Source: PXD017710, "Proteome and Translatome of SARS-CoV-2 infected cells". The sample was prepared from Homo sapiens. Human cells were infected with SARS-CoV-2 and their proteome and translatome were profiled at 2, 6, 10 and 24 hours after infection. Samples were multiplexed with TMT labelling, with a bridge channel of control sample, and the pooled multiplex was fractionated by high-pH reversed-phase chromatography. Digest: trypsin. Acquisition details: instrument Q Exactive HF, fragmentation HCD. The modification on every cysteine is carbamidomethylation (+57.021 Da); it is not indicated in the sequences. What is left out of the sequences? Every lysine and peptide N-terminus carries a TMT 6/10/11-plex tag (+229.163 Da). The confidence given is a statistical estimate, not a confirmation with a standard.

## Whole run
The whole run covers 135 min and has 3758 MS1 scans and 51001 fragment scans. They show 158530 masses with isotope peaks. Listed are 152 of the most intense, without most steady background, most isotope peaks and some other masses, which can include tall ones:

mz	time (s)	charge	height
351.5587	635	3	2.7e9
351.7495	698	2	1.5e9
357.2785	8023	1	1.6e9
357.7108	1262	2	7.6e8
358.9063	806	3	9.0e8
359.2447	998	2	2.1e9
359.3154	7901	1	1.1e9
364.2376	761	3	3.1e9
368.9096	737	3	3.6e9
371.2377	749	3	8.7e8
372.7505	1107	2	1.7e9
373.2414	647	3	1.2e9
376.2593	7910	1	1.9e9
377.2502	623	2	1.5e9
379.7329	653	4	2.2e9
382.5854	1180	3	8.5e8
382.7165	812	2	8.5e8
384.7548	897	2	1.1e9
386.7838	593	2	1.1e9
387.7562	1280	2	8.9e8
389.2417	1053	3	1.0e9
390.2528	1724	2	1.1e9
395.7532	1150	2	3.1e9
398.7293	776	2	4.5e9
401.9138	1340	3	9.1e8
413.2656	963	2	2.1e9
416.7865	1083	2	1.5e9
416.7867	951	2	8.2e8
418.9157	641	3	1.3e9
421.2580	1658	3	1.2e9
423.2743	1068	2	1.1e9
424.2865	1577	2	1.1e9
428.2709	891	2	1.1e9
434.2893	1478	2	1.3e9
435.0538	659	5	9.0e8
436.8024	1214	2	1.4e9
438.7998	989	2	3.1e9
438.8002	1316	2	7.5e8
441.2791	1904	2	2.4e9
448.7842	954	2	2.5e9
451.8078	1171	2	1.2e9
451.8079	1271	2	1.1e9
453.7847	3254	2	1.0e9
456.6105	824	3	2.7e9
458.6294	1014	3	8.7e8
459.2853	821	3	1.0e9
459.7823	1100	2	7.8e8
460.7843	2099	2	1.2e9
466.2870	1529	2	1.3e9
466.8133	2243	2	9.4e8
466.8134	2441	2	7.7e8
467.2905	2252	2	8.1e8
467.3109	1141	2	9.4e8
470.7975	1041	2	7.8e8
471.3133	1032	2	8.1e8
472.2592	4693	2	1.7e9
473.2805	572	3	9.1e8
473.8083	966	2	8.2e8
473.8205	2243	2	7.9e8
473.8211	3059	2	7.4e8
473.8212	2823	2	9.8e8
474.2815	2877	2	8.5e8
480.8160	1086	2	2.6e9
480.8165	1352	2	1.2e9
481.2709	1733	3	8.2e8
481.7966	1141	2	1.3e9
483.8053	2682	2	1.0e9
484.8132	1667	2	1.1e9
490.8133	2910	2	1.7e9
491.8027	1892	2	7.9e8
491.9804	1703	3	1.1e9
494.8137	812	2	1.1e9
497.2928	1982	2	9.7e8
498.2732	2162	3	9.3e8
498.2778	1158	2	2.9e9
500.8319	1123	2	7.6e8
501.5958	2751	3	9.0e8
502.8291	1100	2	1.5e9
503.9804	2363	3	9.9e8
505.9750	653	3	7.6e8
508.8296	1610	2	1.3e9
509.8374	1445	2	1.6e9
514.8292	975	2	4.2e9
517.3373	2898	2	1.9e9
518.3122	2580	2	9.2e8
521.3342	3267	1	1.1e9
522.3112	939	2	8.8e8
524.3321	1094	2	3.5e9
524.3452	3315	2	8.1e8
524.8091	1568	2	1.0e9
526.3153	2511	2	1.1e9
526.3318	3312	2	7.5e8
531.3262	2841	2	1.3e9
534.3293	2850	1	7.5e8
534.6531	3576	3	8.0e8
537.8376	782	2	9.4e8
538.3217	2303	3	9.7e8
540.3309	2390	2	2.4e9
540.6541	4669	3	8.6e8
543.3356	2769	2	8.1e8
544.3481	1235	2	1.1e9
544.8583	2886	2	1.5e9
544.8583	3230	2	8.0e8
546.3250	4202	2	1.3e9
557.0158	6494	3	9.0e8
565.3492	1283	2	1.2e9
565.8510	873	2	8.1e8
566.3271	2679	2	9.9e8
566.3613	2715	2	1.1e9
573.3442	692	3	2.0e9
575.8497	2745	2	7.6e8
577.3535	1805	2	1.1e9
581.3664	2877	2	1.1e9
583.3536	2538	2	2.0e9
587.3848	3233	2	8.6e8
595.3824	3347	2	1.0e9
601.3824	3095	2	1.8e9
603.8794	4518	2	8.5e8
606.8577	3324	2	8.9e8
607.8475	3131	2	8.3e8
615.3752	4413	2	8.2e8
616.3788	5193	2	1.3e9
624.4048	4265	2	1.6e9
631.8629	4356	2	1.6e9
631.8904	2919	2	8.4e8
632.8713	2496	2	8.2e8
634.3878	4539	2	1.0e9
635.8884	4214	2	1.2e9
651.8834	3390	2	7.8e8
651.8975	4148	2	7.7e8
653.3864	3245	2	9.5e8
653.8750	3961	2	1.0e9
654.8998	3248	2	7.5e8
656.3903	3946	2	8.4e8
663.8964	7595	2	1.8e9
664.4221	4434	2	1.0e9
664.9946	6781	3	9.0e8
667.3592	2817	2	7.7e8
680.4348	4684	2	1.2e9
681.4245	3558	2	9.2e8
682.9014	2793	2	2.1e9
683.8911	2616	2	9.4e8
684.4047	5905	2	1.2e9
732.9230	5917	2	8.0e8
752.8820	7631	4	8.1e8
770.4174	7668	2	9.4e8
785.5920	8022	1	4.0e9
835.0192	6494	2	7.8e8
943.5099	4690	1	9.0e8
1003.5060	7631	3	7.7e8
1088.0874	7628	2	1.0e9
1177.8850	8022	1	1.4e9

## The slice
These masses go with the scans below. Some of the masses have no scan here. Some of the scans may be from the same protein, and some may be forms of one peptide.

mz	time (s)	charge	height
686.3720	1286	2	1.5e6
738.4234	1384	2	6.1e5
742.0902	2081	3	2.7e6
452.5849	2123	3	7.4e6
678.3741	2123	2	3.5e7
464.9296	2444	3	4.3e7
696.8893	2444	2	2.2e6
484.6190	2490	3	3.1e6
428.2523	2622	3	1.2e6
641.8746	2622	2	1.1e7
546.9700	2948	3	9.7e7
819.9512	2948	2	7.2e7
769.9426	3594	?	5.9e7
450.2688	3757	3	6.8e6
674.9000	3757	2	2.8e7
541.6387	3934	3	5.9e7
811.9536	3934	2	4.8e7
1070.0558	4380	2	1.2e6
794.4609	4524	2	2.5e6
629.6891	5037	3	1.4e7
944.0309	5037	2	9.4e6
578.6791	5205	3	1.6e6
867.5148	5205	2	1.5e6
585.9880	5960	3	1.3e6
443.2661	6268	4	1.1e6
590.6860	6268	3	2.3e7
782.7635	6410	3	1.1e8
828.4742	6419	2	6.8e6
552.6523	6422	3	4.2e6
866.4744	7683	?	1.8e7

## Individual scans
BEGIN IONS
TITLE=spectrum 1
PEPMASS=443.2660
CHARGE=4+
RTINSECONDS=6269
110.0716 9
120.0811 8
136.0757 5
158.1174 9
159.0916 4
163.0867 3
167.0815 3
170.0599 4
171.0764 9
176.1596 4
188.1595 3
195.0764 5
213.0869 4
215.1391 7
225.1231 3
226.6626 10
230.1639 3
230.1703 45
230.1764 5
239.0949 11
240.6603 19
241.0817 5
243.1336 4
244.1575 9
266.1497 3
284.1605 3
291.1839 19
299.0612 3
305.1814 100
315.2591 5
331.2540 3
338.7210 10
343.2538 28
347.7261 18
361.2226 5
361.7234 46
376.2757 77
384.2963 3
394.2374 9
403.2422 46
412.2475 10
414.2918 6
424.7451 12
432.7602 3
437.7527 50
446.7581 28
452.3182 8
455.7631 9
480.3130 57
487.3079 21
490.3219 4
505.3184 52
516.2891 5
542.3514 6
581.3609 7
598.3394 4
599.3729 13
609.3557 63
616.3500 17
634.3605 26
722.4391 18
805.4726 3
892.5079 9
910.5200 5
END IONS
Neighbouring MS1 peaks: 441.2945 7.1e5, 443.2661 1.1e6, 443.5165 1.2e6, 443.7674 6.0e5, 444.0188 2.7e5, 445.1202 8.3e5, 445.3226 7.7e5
Interpreted peaks: 305.1814 = b3++, 376.2757 = y1, 609.3557 = b3, 480.3130 = b2, 505.3184 = y2, 361.7234 = b4++, 403.2422 = b5-H2O++, 230.1703 = tag ion, 343.2538 = b1, 446.7581 = b6-H2O++, 634.3605 = y3, 487.3079 = y2-H2O, 240.6603 = b2++, 722.4391 = b4, 616.3500 = y3-H2O, 412.2475 = b5++, 892.5079 = b6-H2O, 455.7631 = b6++, 110.0716 = H immonium, 244.1575 = y2-H2O++, 452.3182 = a2, 215.1391 = int LT, 315.2591 = a1, 910.5200 = b6, 516.2891 = y7-NH3++, 243.1336 = int EL, 805.4726 = b5-H2O, 225.1231 = int EL-H2O
What it could be:
1. LHELTSLLEEK	secure
Protein: Protein POF1B (POF1B, Q8WVV4)

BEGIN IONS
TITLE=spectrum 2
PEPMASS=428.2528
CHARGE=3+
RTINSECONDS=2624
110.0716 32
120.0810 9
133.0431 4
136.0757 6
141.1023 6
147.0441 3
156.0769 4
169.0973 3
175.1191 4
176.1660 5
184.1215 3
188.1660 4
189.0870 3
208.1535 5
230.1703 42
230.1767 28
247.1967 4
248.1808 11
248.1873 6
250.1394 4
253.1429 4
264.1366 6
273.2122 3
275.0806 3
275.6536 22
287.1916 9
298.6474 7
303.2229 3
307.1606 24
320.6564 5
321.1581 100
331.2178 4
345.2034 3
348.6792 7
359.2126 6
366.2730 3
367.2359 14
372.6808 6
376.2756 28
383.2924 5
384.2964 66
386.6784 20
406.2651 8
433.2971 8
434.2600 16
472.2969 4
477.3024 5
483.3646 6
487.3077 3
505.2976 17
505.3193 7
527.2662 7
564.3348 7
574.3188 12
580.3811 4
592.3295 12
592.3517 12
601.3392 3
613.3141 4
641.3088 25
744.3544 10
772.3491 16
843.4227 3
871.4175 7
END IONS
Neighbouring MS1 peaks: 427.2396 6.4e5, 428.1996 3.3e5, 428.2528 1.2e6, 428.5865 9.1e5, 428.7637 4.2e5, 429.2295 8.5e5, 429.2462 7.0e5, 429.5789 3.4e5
Interpreted peaks: 230.1703 = tag ion, 376.2756 = y1, 505.2976 = b3, 434.2600 = b2, 574.3188 = b4-H2O, 592.3517 = y3, 592.3295 = b4, 120.0810 = F immonium, 287.1916 = b1, 406.2651 = a2, 564.3348 = a4, 505.3193 = y2, 477.3024 = a3, 487.3077 = y2-H2O
What it could be:
1. GFASVSEK	secure
Protein: Dynein axonemal assembly factor 10 (DNAAF10, Q96MX6)

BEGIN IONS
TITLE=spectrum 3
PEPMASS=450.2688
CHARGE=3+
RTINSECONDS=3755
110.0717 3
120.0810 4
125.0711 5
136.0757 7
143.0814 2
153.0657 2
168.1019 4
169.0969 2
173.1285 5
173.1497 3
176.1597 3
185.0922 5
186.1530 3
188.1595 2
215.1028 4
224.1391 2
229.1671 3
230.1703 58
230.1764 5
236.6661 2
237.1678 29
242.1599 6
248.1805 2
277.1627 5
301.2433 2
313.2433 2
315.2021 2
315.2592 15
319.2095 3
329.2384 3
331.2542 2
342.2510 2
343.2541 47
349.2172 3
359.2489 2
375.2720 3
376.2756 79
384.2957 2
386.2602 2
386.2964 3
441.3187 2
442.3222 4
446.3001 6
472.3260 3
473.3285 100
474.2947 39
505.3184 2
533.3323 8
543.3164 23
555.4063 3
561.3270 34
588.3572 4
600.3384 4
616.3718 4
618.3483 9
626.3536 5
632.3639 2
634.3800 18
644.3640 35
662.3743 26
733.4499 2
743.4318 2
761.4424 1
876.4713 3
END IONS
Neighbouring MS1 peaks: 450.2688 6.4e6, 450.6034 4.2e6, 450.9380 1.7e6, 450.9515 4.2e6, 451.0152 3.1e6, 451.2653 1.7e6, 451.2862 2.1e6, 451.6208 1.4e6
Interpreted peaks: 473.3285 = y2, 376.2756 = y1, 230.1703 = tag ion, 343.2541 = b1, 474.2947 = b2, 644.3640 = b4-H2O, 561.3270 = b3, 237.1678 = y2++, 662.3743 = b4, 543.3164 = b3-H2O, 634.3800 = a4, 315.2592 = a1, 533.3323 = a3, 446.3001 = a2, 215.1028 = int VD, 588.3572 = y3, 876.4713 = b6, 359.2489 = y1-NH3, 733.4499 = a5, 743.4318 = b5-H2O, 761.4424 = b5
What it could be:
1. LMSTVDPK	secure
Protein: Serine/arginine-rich splicing factor 11 (SRSF11, Q05519)

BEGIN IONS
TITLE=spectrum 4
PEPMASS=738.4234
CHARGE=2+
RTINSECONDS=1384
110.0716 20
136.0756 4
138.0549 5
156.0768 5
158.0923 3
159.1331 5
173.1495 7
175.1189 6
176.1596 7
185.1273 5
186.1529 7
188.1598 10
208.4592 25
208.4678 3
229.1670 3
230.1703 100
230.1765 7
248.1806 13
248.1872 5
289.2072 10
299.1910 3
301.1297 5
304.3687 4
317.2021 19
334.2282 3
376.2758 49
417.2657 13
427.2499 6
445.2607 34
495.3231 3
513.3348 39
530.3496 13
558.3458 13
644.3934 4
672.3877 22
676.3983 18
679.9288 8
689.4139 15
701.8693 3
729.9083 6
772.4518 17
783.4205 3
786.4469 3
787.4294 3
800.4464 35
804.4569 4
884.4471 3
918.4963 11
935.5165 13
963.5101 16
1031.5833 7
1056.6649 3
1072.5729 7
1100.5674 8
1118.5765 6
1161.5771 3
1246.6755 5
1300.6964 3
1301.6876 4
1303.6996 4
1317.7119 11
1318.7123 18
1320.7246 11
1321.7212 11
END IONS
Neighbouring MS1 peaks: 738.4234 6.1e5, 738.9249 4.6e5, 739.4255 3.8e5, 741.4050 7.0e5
Interpreted peaks: 230.1703 = tag ion, 376.2758 = y1, 513.3348 = y2, 800.4464 = b5, 445.2607 = b2, 672.3877 = b4, 110.0716 = H immonium, 317.2021 = b1, 676.3983 = y3, 772.4518 = a5, 963.5101 = b6, 558.3458 = b3, 935.5165 = a6, 417.2657 = a2, 530.3496 = a3, 918.4963 = y5, 289.2072 = a1, 1100.5674 = b7, 1031.5833 = y6, 1072.5729 = a7, 427.2499 = b2-H2O, 729.9083 = precursor-NH3++, 301.1297 = int YH, 644.3934 = a4, 804.4569 = y4, 136.0756 = Y immonium, 783.4205 = b5-NH3, 786.4469 = y4-H2O, 787.4294 = y4-NH3, 495.3231 = y2-H2O
What it could be:
1. SQLNQYHK	secure
Protein: Protein POF1B (POF1B, Q8WVV4)

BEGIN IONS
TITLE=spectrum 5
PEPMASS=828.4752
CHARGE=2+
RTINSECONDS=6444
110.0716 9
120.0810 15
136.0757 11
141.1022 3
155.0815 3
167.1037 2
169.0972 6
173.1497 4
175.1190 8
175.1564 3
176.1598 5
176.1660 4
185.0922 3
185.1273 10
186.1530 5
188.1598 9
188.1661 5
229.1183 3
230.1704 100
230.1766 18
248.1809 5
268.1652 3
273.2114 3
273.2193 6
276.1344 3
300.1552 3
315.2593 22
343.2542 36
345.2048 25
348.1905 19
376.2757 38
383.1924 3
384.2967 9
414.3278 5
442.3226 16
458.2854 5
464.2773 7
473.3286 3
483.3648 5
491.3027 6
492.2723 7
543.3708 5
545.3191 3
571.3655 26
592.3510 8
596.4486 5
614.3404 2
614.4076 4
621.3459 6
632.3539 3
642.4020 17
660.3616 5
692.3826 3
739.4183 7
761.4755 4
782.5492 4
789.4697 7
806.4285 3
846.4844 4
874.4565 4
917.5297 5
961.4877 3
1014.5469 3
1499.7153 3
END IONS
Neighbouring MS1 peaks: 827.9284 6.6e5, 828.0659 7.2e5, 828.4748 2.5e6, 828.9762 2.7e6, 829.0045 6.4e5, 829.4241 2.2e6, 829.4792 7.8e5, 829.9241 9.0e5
Interpreted peaks: 230.1704 = tag ion, 376.2757 = y1, 343.2542 = b1, 571.3655 = b3, 315.2593 = a1, 642.4020 = b4, 442.3226 = b2, 120.0810 = F immonium, 592.3510 = y3, 739.4183 = y4, 789.4697 = b5, 491.3027 = y2, 917.5297 = b6, 414.3278 = a2, 543.3708 = a3, 761.4755 = a5, 614.4076 = a4, 1014.5469 = y6, 300.1552 = int VQ(deam)A
What it could be:
1. LVQ(deam)AFQFTDK	secure
Protein: Peroxiredoxin-1 (PRDX1, Q06830)

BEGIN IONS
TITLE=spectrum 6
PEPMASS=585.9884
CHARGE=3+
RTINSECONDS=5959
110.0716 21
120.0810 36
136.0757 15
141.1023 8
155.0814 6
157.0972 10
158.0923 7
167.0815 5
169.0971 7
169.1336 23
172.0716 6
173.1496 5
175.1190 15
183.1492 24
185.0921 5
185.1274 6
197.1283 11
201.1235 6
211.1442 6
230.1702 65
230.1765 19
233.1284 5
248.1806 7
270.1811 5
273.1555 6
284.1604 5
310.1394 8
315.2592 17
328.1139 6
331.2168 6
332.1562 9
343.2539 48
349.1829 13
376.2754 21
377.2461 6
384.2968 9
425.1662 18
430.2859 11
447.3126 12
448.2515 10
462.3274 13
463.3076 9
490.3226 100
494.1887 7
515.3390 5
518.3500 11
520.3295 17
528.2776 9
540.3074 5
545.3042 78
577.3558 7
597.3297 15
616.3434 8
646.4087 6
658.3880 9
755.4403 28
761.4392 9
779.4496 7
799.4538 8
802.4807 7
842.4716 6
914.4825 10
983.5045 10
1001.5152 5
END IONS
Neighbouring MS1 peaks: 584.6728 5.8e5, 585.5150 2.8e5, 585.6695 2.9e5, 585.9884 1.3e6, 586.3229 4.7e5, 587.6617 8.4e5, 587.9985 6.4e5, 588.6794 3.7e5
Interpreted peaks: 490.3226 = b2, 545.3042 = y5, 230.1702 = tag ion, 343.2539 = b1, 120.0810 = F immonium, 755.4403 = y7, 183.1492 = int PL-CO, 169.1336 = int PV-CO, 425.1662 = int PPDD, 315.2592 = a1, 175.1190 = y1, 349.1829 = y3, 462.3274 = a2, 197.1283 = int PV, 983.5045 = b7-H2O, 448.2515 = y4, 157.0972 = int SP-CO, 914.4825 = b6, 658.3880 = y6, 332.1562 = y3-NH3, 528.2776 = y5-NH3, 310.1394 = int PPD, 799.4538 = b5, 158.0923 = y1-NH3, 211.1442 = int PL, 842.4716 = y8, 328.1139 = int PDD, 273.1555 = y5++, 284.1604 = int PVS, 167.0815 = int SP-H2O, 1001.5152 = b7, 185.0921 = int SP
What it could be:
1. LFPPDDSPLPVSSR	secure
Protein: Serine/arginine-rich splicing factor 11 (SRSF11, Q05519)

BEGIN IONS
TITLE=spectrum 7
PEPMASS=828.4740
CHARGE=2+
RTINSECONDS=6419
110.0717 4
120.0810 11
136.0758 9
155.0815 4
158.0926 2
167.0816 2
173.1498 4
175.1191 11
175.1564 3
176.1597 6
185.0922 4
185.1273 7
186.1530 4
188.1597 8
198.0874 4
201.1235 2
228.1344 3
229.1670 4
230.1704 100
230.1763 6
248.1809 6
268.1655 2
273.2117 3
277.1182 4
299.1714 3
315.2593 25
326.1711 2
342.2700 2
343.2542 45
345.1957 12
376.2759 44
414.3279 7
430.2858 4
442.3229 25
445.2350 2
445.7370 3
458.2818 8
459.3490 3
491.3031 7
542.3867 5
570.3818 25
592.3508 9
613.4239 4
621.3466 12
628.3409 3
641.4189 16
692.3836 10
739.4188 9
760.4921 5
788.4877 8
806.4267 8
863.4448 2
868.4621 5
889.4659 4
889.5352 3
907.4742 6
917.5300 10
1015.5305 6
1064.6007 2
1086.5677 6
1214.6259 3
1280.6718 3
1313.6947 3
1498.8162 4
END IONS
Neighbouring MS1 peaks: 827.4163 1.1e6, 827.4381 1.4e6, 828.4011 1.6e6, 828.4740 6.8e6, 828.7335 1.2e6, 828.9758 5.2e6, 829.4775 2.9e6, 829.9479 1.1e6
The same precursor as scan 5 and at about the same time. A modification may sit on another residue here, which would move the fragments between the two sites. Recurring here: scan 5's b1, b2, b6, y1, y2, y3 and y4.
Interpreted peaks: 230.1704 = tag ion, 343.2542 = b1, 376.2759 = y1, 315.2593 = a1, 442.3229 = b2, 570.3818 = b3, 641.4189 = b4, 120.0810 = F immonium, 917.5300 = b6, 592.3508 = y3, 739.4188 = y4, 788.4877 = b5, 414.3279 = a2, 491.3031 = y2, 1086.5677 = y7, 1015.5305 = y6, 542.3867 = a3, 868.4621 = y5, 760.4921 = a5, 277.1182 = int FQ(deam), 613.4239 = a4, 889.5352 = a6, 228.1344 = int VQ, 1214.6259 = y8, 1280.6718 = b9, 1313.6947 = y9, 299.1714 = int VQA, 1064.6007 = b7
What it could be:
1. LVQAFQ(deam)FTDK	secure
Protein: Peroxiredoxin-1 (PRDX1, Q06830)

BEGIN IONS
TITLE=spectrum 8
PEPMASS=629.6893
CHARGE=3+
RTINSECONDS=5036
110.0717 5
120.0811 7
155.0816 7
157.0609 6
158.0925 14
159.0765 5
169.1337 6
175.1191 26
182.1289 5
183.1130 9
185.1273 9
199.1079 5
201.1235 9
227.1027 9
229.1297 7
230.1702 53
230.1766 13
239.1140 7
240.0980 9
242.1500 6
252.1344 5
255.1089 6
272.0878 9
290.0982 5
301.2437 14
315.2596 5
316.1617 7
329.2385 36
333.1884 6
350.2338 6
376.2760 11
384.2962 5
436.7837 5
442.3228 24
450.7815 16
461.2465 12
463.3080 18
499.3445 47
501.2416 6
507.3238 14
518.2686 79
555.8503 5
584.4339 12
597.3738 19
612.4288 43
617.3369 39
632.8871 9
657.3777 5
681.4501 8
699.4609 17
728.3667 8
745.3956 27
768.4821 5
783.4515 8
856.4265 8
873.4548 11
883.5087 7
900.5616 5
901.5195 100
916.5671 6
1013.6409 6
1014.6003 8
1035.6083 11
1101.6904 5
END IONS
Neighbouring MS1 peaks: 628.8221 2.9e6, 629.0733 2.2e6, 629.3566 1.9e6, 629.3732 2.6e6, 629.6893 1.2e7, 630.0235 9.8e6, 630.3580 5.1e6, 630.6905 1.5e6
Interpreted peaks: 901.5195 = b7, 518.2686 = y6, 230.1702 = tag ion, 499.3445 = b3, 612.4288 = b4, 617.3369 = y7, 329.2385 = b1, 745.3956 = y8, 175.1191 = y1, 442.3228 = b2, 699.4609 = b5, 158.0925 = y1-NH3, 301.2437 = a1, 461.2465 = y5, 584.4339 = a4, 873.4548 = y9, 183.1130 = int LS-H2O, 272.0878 = int SSD-H2O, 201.1235 = int LS, 681.4501 = b5-H2O, 728.3667 = y8-NH3, 1014.6003 = b8, 856.4265 = y9-NH3, 229.1297 = y2-NH3, 883.5087 = b7-H2O, 316.1617 = y3-NH3, 333.1884 = y3, 242.1500 = int LQ, 501.2416 = y6-NH3, 290.0982 = int SSD, 159.0765 = int AS, 768.4821 = b6-H2O
What it could be:
1. VIGLSSDLQQVGGASAR	secure
Protein: Eukaryotic translation initiation factor 3 subunit F (EIF3F, O00303)

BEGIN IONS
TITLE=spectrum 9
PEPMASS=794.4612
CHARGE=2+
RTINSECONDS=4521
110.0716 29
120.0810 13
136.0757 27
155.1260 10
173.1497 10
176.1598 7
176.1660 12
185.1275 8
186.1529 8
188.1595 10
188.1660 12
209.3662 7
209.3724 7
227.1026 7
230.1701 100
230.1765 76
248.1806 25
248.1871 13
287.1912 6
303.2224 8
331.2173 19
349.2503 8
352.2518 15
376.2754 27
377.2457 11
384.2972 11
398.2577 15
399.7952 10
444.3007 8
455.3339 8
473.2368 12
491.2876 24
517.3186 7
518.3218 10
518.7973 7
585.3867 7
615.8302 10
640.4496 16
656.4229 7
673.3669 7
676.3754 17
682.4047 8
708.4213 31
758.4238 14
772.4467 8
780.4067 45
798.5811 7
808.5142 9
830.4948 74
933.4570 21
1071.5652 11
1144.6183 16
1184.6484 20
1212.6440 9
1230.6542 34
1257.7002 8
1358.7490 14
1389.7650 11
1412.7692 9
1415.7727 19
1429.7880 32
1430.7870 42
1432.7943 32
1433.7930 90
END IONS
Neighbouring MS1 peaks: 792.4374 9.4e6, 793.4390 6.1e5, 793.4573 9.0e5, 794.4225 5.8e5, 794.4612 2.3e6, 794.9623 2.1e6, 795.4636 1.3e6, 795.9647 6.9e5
Interpreted peaks: 230.1701 = tag ion, 780.4067 = b5, 376.2754 = y1, 136.0757 = Y immonium, 1184.6484 = a9, 331.2173 = b1, 1144.6183 = y8, 1212.6440 = b9, 808.5142 = y5, 1257.7002 = y9, 303.2224 = a1, 444.3007 = b2
What it could be:
1. TIAQDYGVLK with a sodium ion in place of a proton (+21.982 Da) (unlocalised)	uncertain
Protein: Peroxiredoxin-1 (PRDX1, Q06830), if the peptide is right

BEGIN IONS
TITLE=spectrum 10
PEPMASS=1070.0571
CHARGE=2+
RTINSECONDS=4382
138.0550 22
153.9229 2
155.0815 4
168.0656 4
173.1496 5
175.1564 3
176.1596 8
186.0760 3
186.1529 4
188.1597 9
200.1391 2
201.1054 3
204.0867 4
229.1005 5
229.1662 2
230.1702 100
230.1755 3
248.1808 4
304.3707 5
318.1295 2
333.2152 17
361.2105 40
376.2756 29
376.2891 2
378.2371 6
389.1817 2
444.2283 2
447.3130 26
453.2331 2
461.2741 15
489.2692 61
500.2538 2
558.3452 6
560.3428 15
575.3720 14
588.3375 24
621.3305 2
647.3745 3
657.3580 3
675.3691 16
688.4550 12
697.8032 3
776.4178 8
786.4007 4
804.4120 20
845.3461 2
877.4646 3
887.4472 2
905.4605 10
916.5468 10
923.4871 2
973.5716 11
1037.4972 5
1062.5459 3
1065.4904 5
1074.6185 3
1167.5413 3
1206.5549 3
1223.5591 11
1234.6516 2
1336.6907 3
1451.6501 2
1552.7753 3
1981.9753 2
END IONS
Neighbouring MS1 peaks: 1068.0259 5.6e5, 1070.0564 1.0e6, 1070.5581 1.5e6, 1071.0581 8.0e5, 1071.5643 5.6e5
Interpreted peaks: 230.1702 = tag ion, 489.2692 = b2, 361.2105 = b1, 376.2756 = y1, 447.3130 = y2, 588.3375 = b3, 804.4120 = b5, 333.2152 = a1, 675.3691 = b4, 560.3428 = a3, 461.2741 = a2, 575.3720 = y3, 688.4550 = y4, 973.5716 = y7, 1223.5591 = b9, 905.4605 = b6, 916.5468 = y6, 776.4178 = a5, 558.3452 = y3-NH3, 1065.4904 = b7, 229.1005 = int PM, 1037.4972 = a7, 155.0815 = int GP, 786.4007 = b5-H2O, 201.1054 = int PM-CO, 1074.6185 = y8, 647.3745 = a4, 877.4646 = a6, 657.3580 = b4-H2O, 444.2283 = int MLQA, 1234.6516 = y9, 887.4472 = b6-H2O, 1451.6501 = b11, 318.1295 = int SET
What it could be:
1. MQVSETCTGPMLQAK	secure
Protein: Protein POF1B (POF1B, Q8WVV4)

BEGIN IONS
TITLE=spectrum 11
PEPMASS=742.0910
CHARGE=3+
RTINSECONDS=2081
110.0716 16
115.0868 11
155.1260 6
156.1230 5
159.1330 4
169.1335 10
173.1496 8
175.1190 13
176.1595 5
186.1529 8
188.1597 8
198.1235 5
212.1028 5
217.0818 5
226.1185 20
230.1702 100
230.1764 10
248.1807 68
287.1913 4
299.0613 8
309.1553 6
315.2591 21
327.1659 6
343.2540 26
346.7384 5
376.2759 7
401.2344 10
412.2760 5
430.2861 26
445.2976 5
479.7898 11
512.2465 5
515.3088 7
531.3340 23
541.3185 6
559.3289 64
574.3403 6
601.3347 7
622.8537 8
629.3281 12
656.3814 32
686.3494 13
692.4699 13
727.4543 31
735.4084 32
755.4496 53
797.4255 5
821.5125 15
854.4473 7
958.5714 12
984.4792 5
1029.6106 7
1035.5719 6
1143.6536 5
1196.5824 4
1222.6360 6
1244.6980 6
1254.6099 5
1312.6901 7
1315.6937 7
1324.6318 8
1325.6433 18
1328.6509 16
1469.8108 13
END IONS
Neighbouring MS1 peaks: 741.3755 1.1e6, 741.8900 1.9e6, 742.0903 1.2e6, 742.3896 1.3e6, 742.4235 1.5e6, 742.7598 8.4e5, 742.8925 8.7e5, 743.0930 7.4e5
Interpreted peaks: none
What it could be: not identified

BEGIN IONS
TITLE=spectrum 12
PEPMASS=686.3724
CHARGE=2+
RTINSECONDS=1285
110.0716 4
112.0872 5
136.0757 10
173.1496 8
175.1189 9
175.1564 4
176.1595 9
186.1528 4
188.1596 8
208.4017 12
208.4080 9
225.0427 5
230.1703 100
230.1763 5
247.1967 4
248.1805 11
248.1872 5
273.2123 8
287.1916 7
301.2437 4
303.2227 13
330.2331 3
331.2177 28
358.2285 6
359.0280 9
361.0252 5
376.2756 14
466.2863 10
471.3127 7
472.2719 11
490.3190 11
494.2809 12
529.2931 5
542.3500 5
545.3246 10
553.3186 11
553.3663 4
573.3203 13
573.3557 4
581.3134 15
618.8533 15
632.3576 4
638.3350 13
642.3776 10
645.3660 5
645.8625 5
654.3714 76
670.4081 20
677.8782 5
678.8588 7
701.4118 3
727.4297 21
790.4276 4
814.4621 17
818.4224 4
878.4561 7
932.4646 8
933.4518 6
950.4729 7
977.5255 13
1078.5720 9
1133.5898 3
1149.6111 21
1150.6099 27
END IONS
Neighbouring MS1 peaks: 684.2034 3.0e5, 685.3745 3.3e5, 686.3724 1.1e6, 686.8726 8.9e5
Interpreted peaks: 230.1703 = tag ion, 654.3714 = precursor-CH4SO++, 331.2177 = b1, 727.4297 = y5-CH4SO, 670.4081 = y4-CH4SO, 814.4621 = y6-CH4SO, 581.3134 = b3, 376.2756 = y1, 303.2227 = a1, 638.3350 = b4, 977.5255 = y7-CH4SO, 494.2809 = b2, 553.3186 = a3, 490.3190 = y2, 466.2863 = a2, 136.0757 = Y immonium, 932.4646 = b7-CH4SO, 878.4561 = y6, 818.4224 = b6-CH4SO, 573.3557 = y3-CH4SO
What it could be:
1. TYSGPM(ox)NK	secure
Protein: Protein POF1B (POF1B, Q8WVV4)

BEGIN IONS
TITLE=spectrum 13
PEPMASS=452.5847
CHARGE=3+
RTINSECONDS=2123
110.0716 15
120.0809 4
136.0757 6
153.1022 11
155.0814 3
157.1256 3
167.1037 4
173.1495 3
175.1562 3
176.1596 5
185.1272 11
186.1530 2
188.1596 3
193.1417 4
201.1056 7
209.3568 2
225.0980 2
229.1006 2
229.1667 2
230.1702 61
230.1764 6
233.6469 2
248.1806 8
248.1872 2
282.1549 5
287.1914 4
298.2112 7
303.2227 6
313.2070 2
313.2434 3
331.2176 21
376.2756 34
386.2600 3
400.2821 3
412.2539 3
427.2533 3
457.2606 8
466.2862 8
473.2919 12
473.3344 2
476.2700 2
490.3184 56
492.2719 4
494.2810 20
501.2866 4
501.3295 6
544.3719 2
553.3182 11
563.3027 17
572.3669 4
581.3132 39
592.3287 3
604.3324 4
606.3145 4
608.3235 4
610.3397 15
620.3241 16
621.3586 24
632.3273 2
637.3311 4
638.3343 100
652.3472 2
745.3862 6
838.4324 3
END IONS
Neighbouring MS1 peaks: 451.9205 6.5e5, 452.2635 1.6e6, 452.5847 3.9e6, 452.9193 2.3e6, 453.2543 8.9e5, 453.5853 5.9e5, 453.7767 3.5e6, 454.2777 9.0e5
Relative to scan 12, the neutral mass is about 16.00 Da lighter. Shared peaks include scan 12's b1, b2, b3, b4, y1 and y2.
Interpreted peaks: 638.3343 = b4, 230.1702 = tag ion, 490.3184 = y2, 581.3132 = b3, 376.2756 = y1, 621.3586 = y3, 331.2176 = b1, 494.2810 = b2, 563.3027 = b3-H2O, 620.3241 = b4-H2O, 610.3397 = a4, 473.2919 = y2-NH3, 553.3182 = a3, 466.2862 = a2, 201.1056 = int PM-CO, 303.2227 = a1, 136.0757 = Y immonium, 604.3324 = y3-NH3, 155.0814 = int GP, 476.2700 = b2-H2O, 229.1006 = int PM
What it could be:
1. TYSGPMNK	secure
Protein: Protein POF1B (POF1B, Q8WVV4)

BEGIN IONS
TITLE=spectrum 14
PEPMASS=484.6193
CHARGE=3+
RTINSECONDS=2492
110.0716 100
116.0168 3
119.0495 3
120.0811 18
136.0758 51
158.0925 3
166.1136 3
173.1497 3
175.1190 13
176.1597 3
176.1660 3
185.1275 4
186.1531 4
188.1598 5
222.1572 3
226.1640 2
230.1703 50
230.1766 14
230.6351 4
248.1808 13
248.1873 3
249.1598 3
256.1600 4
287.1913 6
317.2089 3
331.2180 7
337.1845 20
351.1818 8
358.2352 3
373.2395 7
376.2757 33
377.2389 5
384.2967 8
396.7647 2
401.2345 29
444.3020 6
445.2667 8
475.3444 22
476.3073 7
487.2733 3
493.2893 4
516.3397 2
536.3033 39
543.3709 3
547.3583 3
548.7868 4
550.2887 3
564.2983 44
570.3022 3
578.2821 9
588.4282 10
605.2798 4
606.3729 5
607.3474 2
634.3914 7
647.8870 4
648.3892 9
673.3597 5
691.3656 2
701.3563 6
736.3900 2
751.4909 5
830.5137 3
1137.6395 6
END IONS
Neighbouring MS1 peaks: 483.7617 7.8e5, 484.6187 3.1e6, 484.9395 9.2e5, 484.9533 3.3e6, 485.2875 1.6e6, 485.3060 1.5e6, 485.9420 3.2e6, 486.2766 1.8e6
Interpreted peaks: 110.0716 = H immonium, 136.0758 = Y immonium, 230.1703 = tag ion, 564.2983 = b3, 536.3033 = a3, 376.2757 = y1, 401.2345 = b2, 475.3444 = y2, 588.4282 = y3, 351.1818 = b4++, 373.2395 = a2, 287.1913 = b1, 701.3563 = b4, 673.3597 = a4, 751.4909 = y4
What it could be:
1. GNYHYLVK	secure
Protein: Chromodomain-helicase-DNA-binding protein 3 (CHD3, Q12873)

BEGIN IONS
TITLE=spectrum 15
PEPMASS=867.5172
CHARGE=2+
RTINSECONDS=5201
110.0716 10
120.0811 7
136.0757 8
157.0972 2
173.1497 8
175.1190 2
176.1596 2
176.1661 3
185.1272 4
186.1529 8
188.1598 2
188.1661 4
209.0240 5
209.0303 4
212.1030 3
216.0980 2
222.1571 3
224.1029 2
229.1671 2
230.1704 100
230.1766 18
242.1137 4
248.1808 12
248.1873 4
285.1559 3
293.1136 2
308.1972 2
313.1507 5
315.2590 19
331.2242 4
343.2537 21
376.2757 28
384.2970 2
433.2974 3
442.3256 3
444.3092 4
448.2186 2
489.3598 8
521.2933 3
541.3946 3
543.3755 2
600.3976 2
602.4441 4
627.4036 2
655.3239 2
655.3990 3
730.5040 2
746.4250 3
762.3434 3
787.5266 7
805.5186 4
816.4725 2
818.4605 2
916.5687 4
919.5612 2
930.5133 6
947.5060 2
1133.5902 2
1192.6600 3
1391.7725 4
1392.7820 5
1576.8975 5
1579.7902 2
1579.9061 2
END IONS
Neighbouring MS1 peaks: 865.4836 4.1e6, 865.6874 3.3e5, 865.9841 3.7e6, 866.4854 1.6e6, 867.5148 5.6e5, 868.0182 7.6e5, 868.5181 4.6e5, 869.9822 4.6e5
Interpreted peaks: 230.1704 = tag ion, 376.2757 = y1, 343.2537 = b1, 315.2590 = a1, 489.3598 = y2, 136.0757 = Y immonium, 787.5266 = y6, 1392.7820 = y12 13C, 313.1507 = int PSGA, 1391.7725 = y12, 602.4441 = y3, 916.5687 = y7, 242.1137 = int PSG, 655.3990 = b5, 224.1029 = int PSG-H2O, 627.4036 = a5, 730.5040 = y5, 216.0980 = int SGA, 947.5060 = b7, 818.4605 = b6
What it could be:
1. LPSGAYEGGALIK	secure
Protein: Chromodomain-helicase-DNA-binding protein 3 (CHD3, Q12873)

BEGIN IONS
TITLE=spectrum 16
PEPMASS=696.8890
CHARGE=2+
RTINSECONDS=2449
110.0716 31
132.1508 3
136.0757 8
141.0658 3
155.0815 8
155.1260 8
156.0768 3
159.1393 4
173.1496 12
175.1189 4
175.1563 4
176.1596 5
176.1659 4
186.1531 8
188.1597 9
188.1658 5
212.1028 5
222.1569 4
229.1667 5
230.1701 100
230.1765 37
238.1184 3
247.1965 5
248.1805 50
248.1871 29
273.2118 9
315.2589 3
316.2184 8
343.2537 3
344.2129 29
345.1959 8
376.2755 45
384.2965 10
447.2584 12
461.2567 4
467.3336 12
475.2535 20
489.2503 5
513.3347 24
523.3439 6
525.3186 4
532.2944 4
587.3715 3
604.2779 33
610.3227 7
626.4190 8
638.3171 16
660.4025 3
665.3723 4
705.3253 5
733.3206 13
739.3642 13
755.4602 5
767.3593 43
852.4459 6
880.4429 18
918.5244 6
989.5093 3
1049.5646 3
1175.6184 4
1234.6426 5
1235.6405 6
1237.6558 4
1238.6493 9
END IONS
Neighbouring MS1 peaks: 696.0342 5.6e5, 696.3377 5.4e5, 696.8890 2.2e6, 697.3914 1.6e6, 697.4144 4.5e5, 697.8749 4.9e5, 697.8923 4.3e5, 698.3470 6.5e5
Interpreted peaks: 230.1701 = tag ion, 376.2755 = y1, 767.3593 = b4, 110.0716 = H immonium, 344.2129 = b1, 513.3347 = y2, 475.2535 = b2, 880.4429 = b5, 638.3171 = b3, 739.3642 = a4, 447.2584 = a2, 626.4190 = y3, 316.2184 = a1, 136.0757 = Y immonium, 610.3227 = a3, 852.4459 = a5, 918.5244 = y5, 755.4602 = y4, 1049.5646 = y6
What it could be:
1. NMYELHK	secure
Protein: Eukaryotic translation initiation factor 3 subunit F (EIF3F, O00303)

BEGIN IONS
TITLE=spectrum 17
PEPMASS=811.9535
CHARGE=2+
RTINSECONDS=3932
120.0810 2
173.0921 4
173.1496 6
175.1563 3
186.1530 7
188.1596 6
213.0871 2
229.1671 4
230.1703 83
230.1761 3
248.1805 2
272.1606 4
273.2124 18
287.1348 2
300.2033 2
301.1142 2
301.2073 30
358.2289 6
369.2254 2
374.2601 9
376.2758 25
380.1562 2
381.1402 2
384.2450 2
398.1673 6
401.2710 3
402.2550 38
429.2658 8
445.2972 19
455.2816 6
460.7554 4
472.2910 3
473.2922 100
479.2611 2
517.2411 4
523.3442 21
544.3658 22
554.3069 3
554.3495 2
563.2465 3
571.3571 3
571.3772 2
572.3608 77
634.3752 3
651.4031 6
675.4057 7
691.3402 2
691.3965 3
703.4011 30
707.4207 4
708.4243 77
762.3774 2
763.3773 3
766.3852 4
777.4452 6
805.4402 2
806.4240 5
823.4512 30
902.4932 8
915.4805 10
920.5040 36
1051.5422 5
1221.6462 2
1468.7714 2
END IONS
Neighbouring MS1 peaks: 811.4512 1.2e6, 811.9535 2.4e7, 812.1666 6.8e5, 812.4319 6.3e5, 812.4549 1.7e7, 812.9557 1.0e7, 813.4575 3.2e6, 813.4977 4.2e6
Interpreted peaks: 473.2922 = b3, 230.1703 = tag ion, 708.4243 = y4, 572.3608 = b4, 402.2550 = b2, 920.5040 = y6, 301.2073 = b1, 703.4011 = b5, 823.4512 = y5, 376.2758 = y1, 544.3658 = a4, 523.3442 = y2, 445.2972 = a3, 273.2124 = a1, 915.4805 = b7, 374.2601 = a2, 902.4932 = y6-H2O, 675.4057 = a5, 455.2816 = b3-H2O, 651.4031 = y3, 398.1673 = int PDGQ, 1051.5422 = y7, 806.4240 = y5-NH3, 173.0921 = int TA, 460.7554 = y6++, 272.1606 = int TAV, 691.3965 = y4-NH3, 634.3752 = y3-NH3, 384.2450 = b2-H2O, 120.0810 = F immonium, 805.4402 = y5-H2O, 213.0871 = int PD, 1221.6462 = y9, 554.3495 = b4-H2O, 301.1142 = int DGQ
What it could be:
1. ATAVMPDGQFK	secure
Protein: Peroxiredoxin-1 (PRDX1, Q06830)

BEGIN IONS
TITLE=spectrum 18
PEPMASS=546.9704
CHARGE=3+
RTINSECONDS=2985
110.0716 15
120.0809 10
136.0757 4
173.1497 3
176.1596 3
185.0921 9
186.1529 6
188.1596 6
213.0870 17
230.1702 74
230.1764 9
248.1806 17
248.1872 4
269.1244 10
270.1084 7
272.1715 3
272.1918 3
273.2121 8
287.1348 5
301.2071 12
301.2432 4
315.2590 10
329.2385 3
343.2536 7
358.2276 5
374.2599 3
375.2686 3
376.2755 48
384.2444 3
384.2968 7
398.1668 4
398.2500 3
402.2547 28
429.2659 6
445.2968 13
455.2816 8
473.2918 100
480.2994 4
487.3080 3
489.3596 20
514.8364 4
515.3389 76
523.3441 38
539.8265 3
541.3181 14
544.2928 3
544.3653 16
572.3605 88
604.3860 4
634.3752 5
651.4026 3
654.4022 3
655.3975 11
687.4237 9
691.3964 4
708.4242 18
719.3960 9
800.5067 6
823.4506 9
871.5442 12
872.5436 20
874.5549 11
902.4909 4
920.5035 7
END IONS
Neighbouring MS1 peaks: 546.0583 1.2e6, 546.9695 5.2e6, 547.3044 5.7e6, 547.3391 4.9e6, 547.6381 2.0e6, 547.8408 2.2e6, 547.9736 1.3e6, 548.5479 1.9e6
Relative to scan 17, the neutral mass is about 16.00 Da heavier. Recurring here: that scan's b3, b4, y1, y2, y3, y4, y5 and y6. Moved by the same mass: scan 17's b5 to 719.3960.
Interpreted peaks: 473.2918 = b3, 572.3605 = b4, 230.1702 = tag ion, 376.2755 = y1, 523.3441 = y2, 402.2547 = b2, 708.4242 = y4, 213.0870 = int PD, 544.3653 = a4, 445.2968 = a3, 301.2071 = b1, 655.3975 = b5-CH4SO, 120.0809 = F immonium, 719.3960 = b5, 185.0921 = int PD-CO, 823.4506 = y5, 273.2121 = a1, 455.2816 = b3-H2O, 920.5035 = y6, 270.1084 = int PDG, 634.3752 = y3-NH3, 691.3964 = y4-NH3, 902.4909 = y6-H2O, 398.1668 = int PDGQ, 384.2444 = b2-H2O, 651.4026 = y3, 374.2599 = a2
What it could be:
1. ATAVM(ox)PDGQFK	secure
Protein: Peroxiredoxin-1 (PRDX1, Q06830)

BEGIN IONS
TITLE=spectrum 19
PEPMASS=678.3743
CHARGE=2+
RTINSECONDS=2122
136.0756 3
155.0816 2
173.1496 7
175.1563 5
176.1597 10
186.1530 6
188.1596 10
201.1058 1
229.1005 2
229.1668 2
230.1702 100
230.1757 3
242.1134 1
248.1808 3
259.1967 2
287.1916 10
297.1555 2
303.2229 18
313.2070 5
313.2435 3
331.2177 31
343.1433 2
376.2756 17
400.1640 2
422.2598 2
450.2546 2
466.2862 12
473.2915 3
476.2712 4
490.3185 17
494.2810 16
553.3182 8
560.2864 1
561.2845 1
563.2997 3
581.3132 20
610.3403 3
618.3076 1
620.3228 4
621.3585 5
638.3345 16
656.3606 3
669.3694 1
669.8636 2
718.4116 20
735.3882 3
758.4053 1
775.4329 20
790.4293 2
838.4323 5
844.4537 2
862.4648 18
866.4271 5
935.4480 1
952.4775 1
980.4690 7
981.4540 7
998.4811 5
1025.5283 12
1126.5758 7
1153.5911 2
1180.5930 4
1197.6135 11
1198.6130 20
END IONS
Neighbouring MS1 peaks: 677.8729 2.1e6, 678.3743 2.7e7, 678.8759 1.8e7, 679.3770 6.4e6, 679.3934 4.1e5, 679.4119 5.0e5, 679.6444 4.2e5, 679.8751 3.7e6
The same neutral mass as scan 13, at another charge and at about the same time. Shared peaks include that scan's b1, b2, b3, b4, y1, y2 and y3.
Interpreted peaks: 230.1702 = tag ion, 331.2177 = b1, 718.4116 = y4, 775.4329 = y5, 581.3132 = b3, 303.2229 = a1, 862.4648 = y6, 376.2756 = y1, 490.3185 = y2, 494.2810 = b2, 638.3345 = b4, 1025.5283 = y7, 466.2862 = a2, 553.3182 = a3, 980.4690 = b7, 838.4323 = a6, 866.4271 = b6, 621.3585 = y3, 620.3228 = b4-H2O, 476.2712 = b2-H2O, 735.3882 = b5, 563.2997 = b3-H2O, 473.2915 = y2-NH3, 136.0756 = Y immonium, 610.3403 = a4, 844.4537 = y6-H2O, 669.8636 = precursor-NH3++, 343.1433 = int PMN, 229.1005 = int PM, 155.0816 = int GP, 400.1640 = int GPMN, 242.1134 = int SGP, 669.3694 = precursor-H2O++, 952.4775 = a7, 201.1058 = int PM-CO, 758.4053 = y5-NH3
What it could be:
1. TYSGPMNK	secure
Protein: Protein POF1B (POF1B, Q8WVV4)

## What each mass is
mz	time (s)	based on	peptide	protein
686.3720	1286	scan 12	TYSGPM(ox)NK	POF1B
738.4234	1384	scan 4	SQLNQYHK	POF1B
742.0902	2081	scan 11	no label	-
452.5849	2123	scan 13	TYSGPMNK	POF1B
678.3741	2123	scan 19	TYSGPMNK	POF1B
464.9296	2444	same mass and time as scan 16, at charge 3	NMYELHK	EIF3F
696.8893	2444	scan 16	NMYELHK	EIF3F
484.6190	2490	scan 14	GNYHYLVK	CHD3
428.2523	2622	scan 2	GFASVSEK	DNAAF10
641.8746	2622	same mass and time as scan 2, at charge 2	GFASVSEK	DNAAF10
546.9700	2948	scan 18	ATAVM(ox)PDGQFK	PRDX1
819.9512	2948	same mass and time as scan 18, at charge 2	ATAVM(ox)PDGQFK	PRDX1
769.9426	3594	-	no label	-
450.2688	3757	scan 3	LMSTVDPK	SRSF11
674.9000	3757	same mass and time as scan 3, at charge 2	LMSTVDPK	SRSF11
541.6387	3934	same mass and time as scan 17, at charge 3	ATAVMPDGQFK	PRDX1
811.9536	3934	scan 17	ATAVMPDGQFK	PRDX1
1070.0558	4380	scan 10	MQVSETCTGPMLQAK	POF1B
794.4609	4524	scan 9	TIAQDYGVLK plus a sodium ion in place of a proton (+21.982 Da), site not determined (only a guess)	PRDX1, if the peptide is right
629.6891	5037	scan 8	VIGLSSDLQQVGGASAR	EIF3F
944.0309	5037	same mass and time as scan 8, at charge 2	VIGLSSDLQQVGGASAR	EIF3F
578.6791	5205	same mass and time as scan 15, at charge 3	LPSGAYEGGALIK	CHD3
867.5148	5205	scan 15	LPSGAYEGGALIK	CHD3
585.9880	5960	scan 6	LFPPDDSPLPVSSR	SRSF11
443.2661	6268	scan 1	LHELTSLLEEK	POF1B
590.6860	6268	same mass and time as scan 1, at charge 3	LHELTSLLEEK	POF1B
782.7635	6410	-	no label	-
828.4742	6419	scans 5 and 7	LVQAFQ(deam)FTDK	PRDX1
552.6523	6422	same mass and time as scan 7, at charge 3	LVQAFQ(deam)FTDK	PRDX1
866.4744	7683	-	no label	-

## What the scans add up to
- Scans 1, 4, 10, 12, 13 and 19: 4 peptides of Protein POF1B (POF1B, Q8WVV4). These scans cover residues 54-61, 438-452, 480-487 and 503-513 of its 589 residues.
- Scans 3 and 6: 2 peptides of Serine/arginine-rich splicing factor 11 (SRSF11, Q05519). These scans cover residues 64-77 and 190-197 of its 484 residues.
- Scans 5, 7, 17 and 18: 2 peptides of Peroxiredoxin-1 (PRDX1, Q06830). These scans cover residues 17-27 and 159-168 of its 199 residues. Scan 9 may belong here too.
- Scans 8 and 16: 2 peptides of Eukaryotic translation initiation factor 3 subunit F (EIF3F, O00303). These scans cover residues 155-161 and 262-278 of its 357 residues.
- Scans 14 and 15: 2 peptides of Chromodomain-helicase-DNA-binding protein 3 (CHD3, Q12873). These scans cover residues 645-652 and 1045-1057 of its 2000 residues.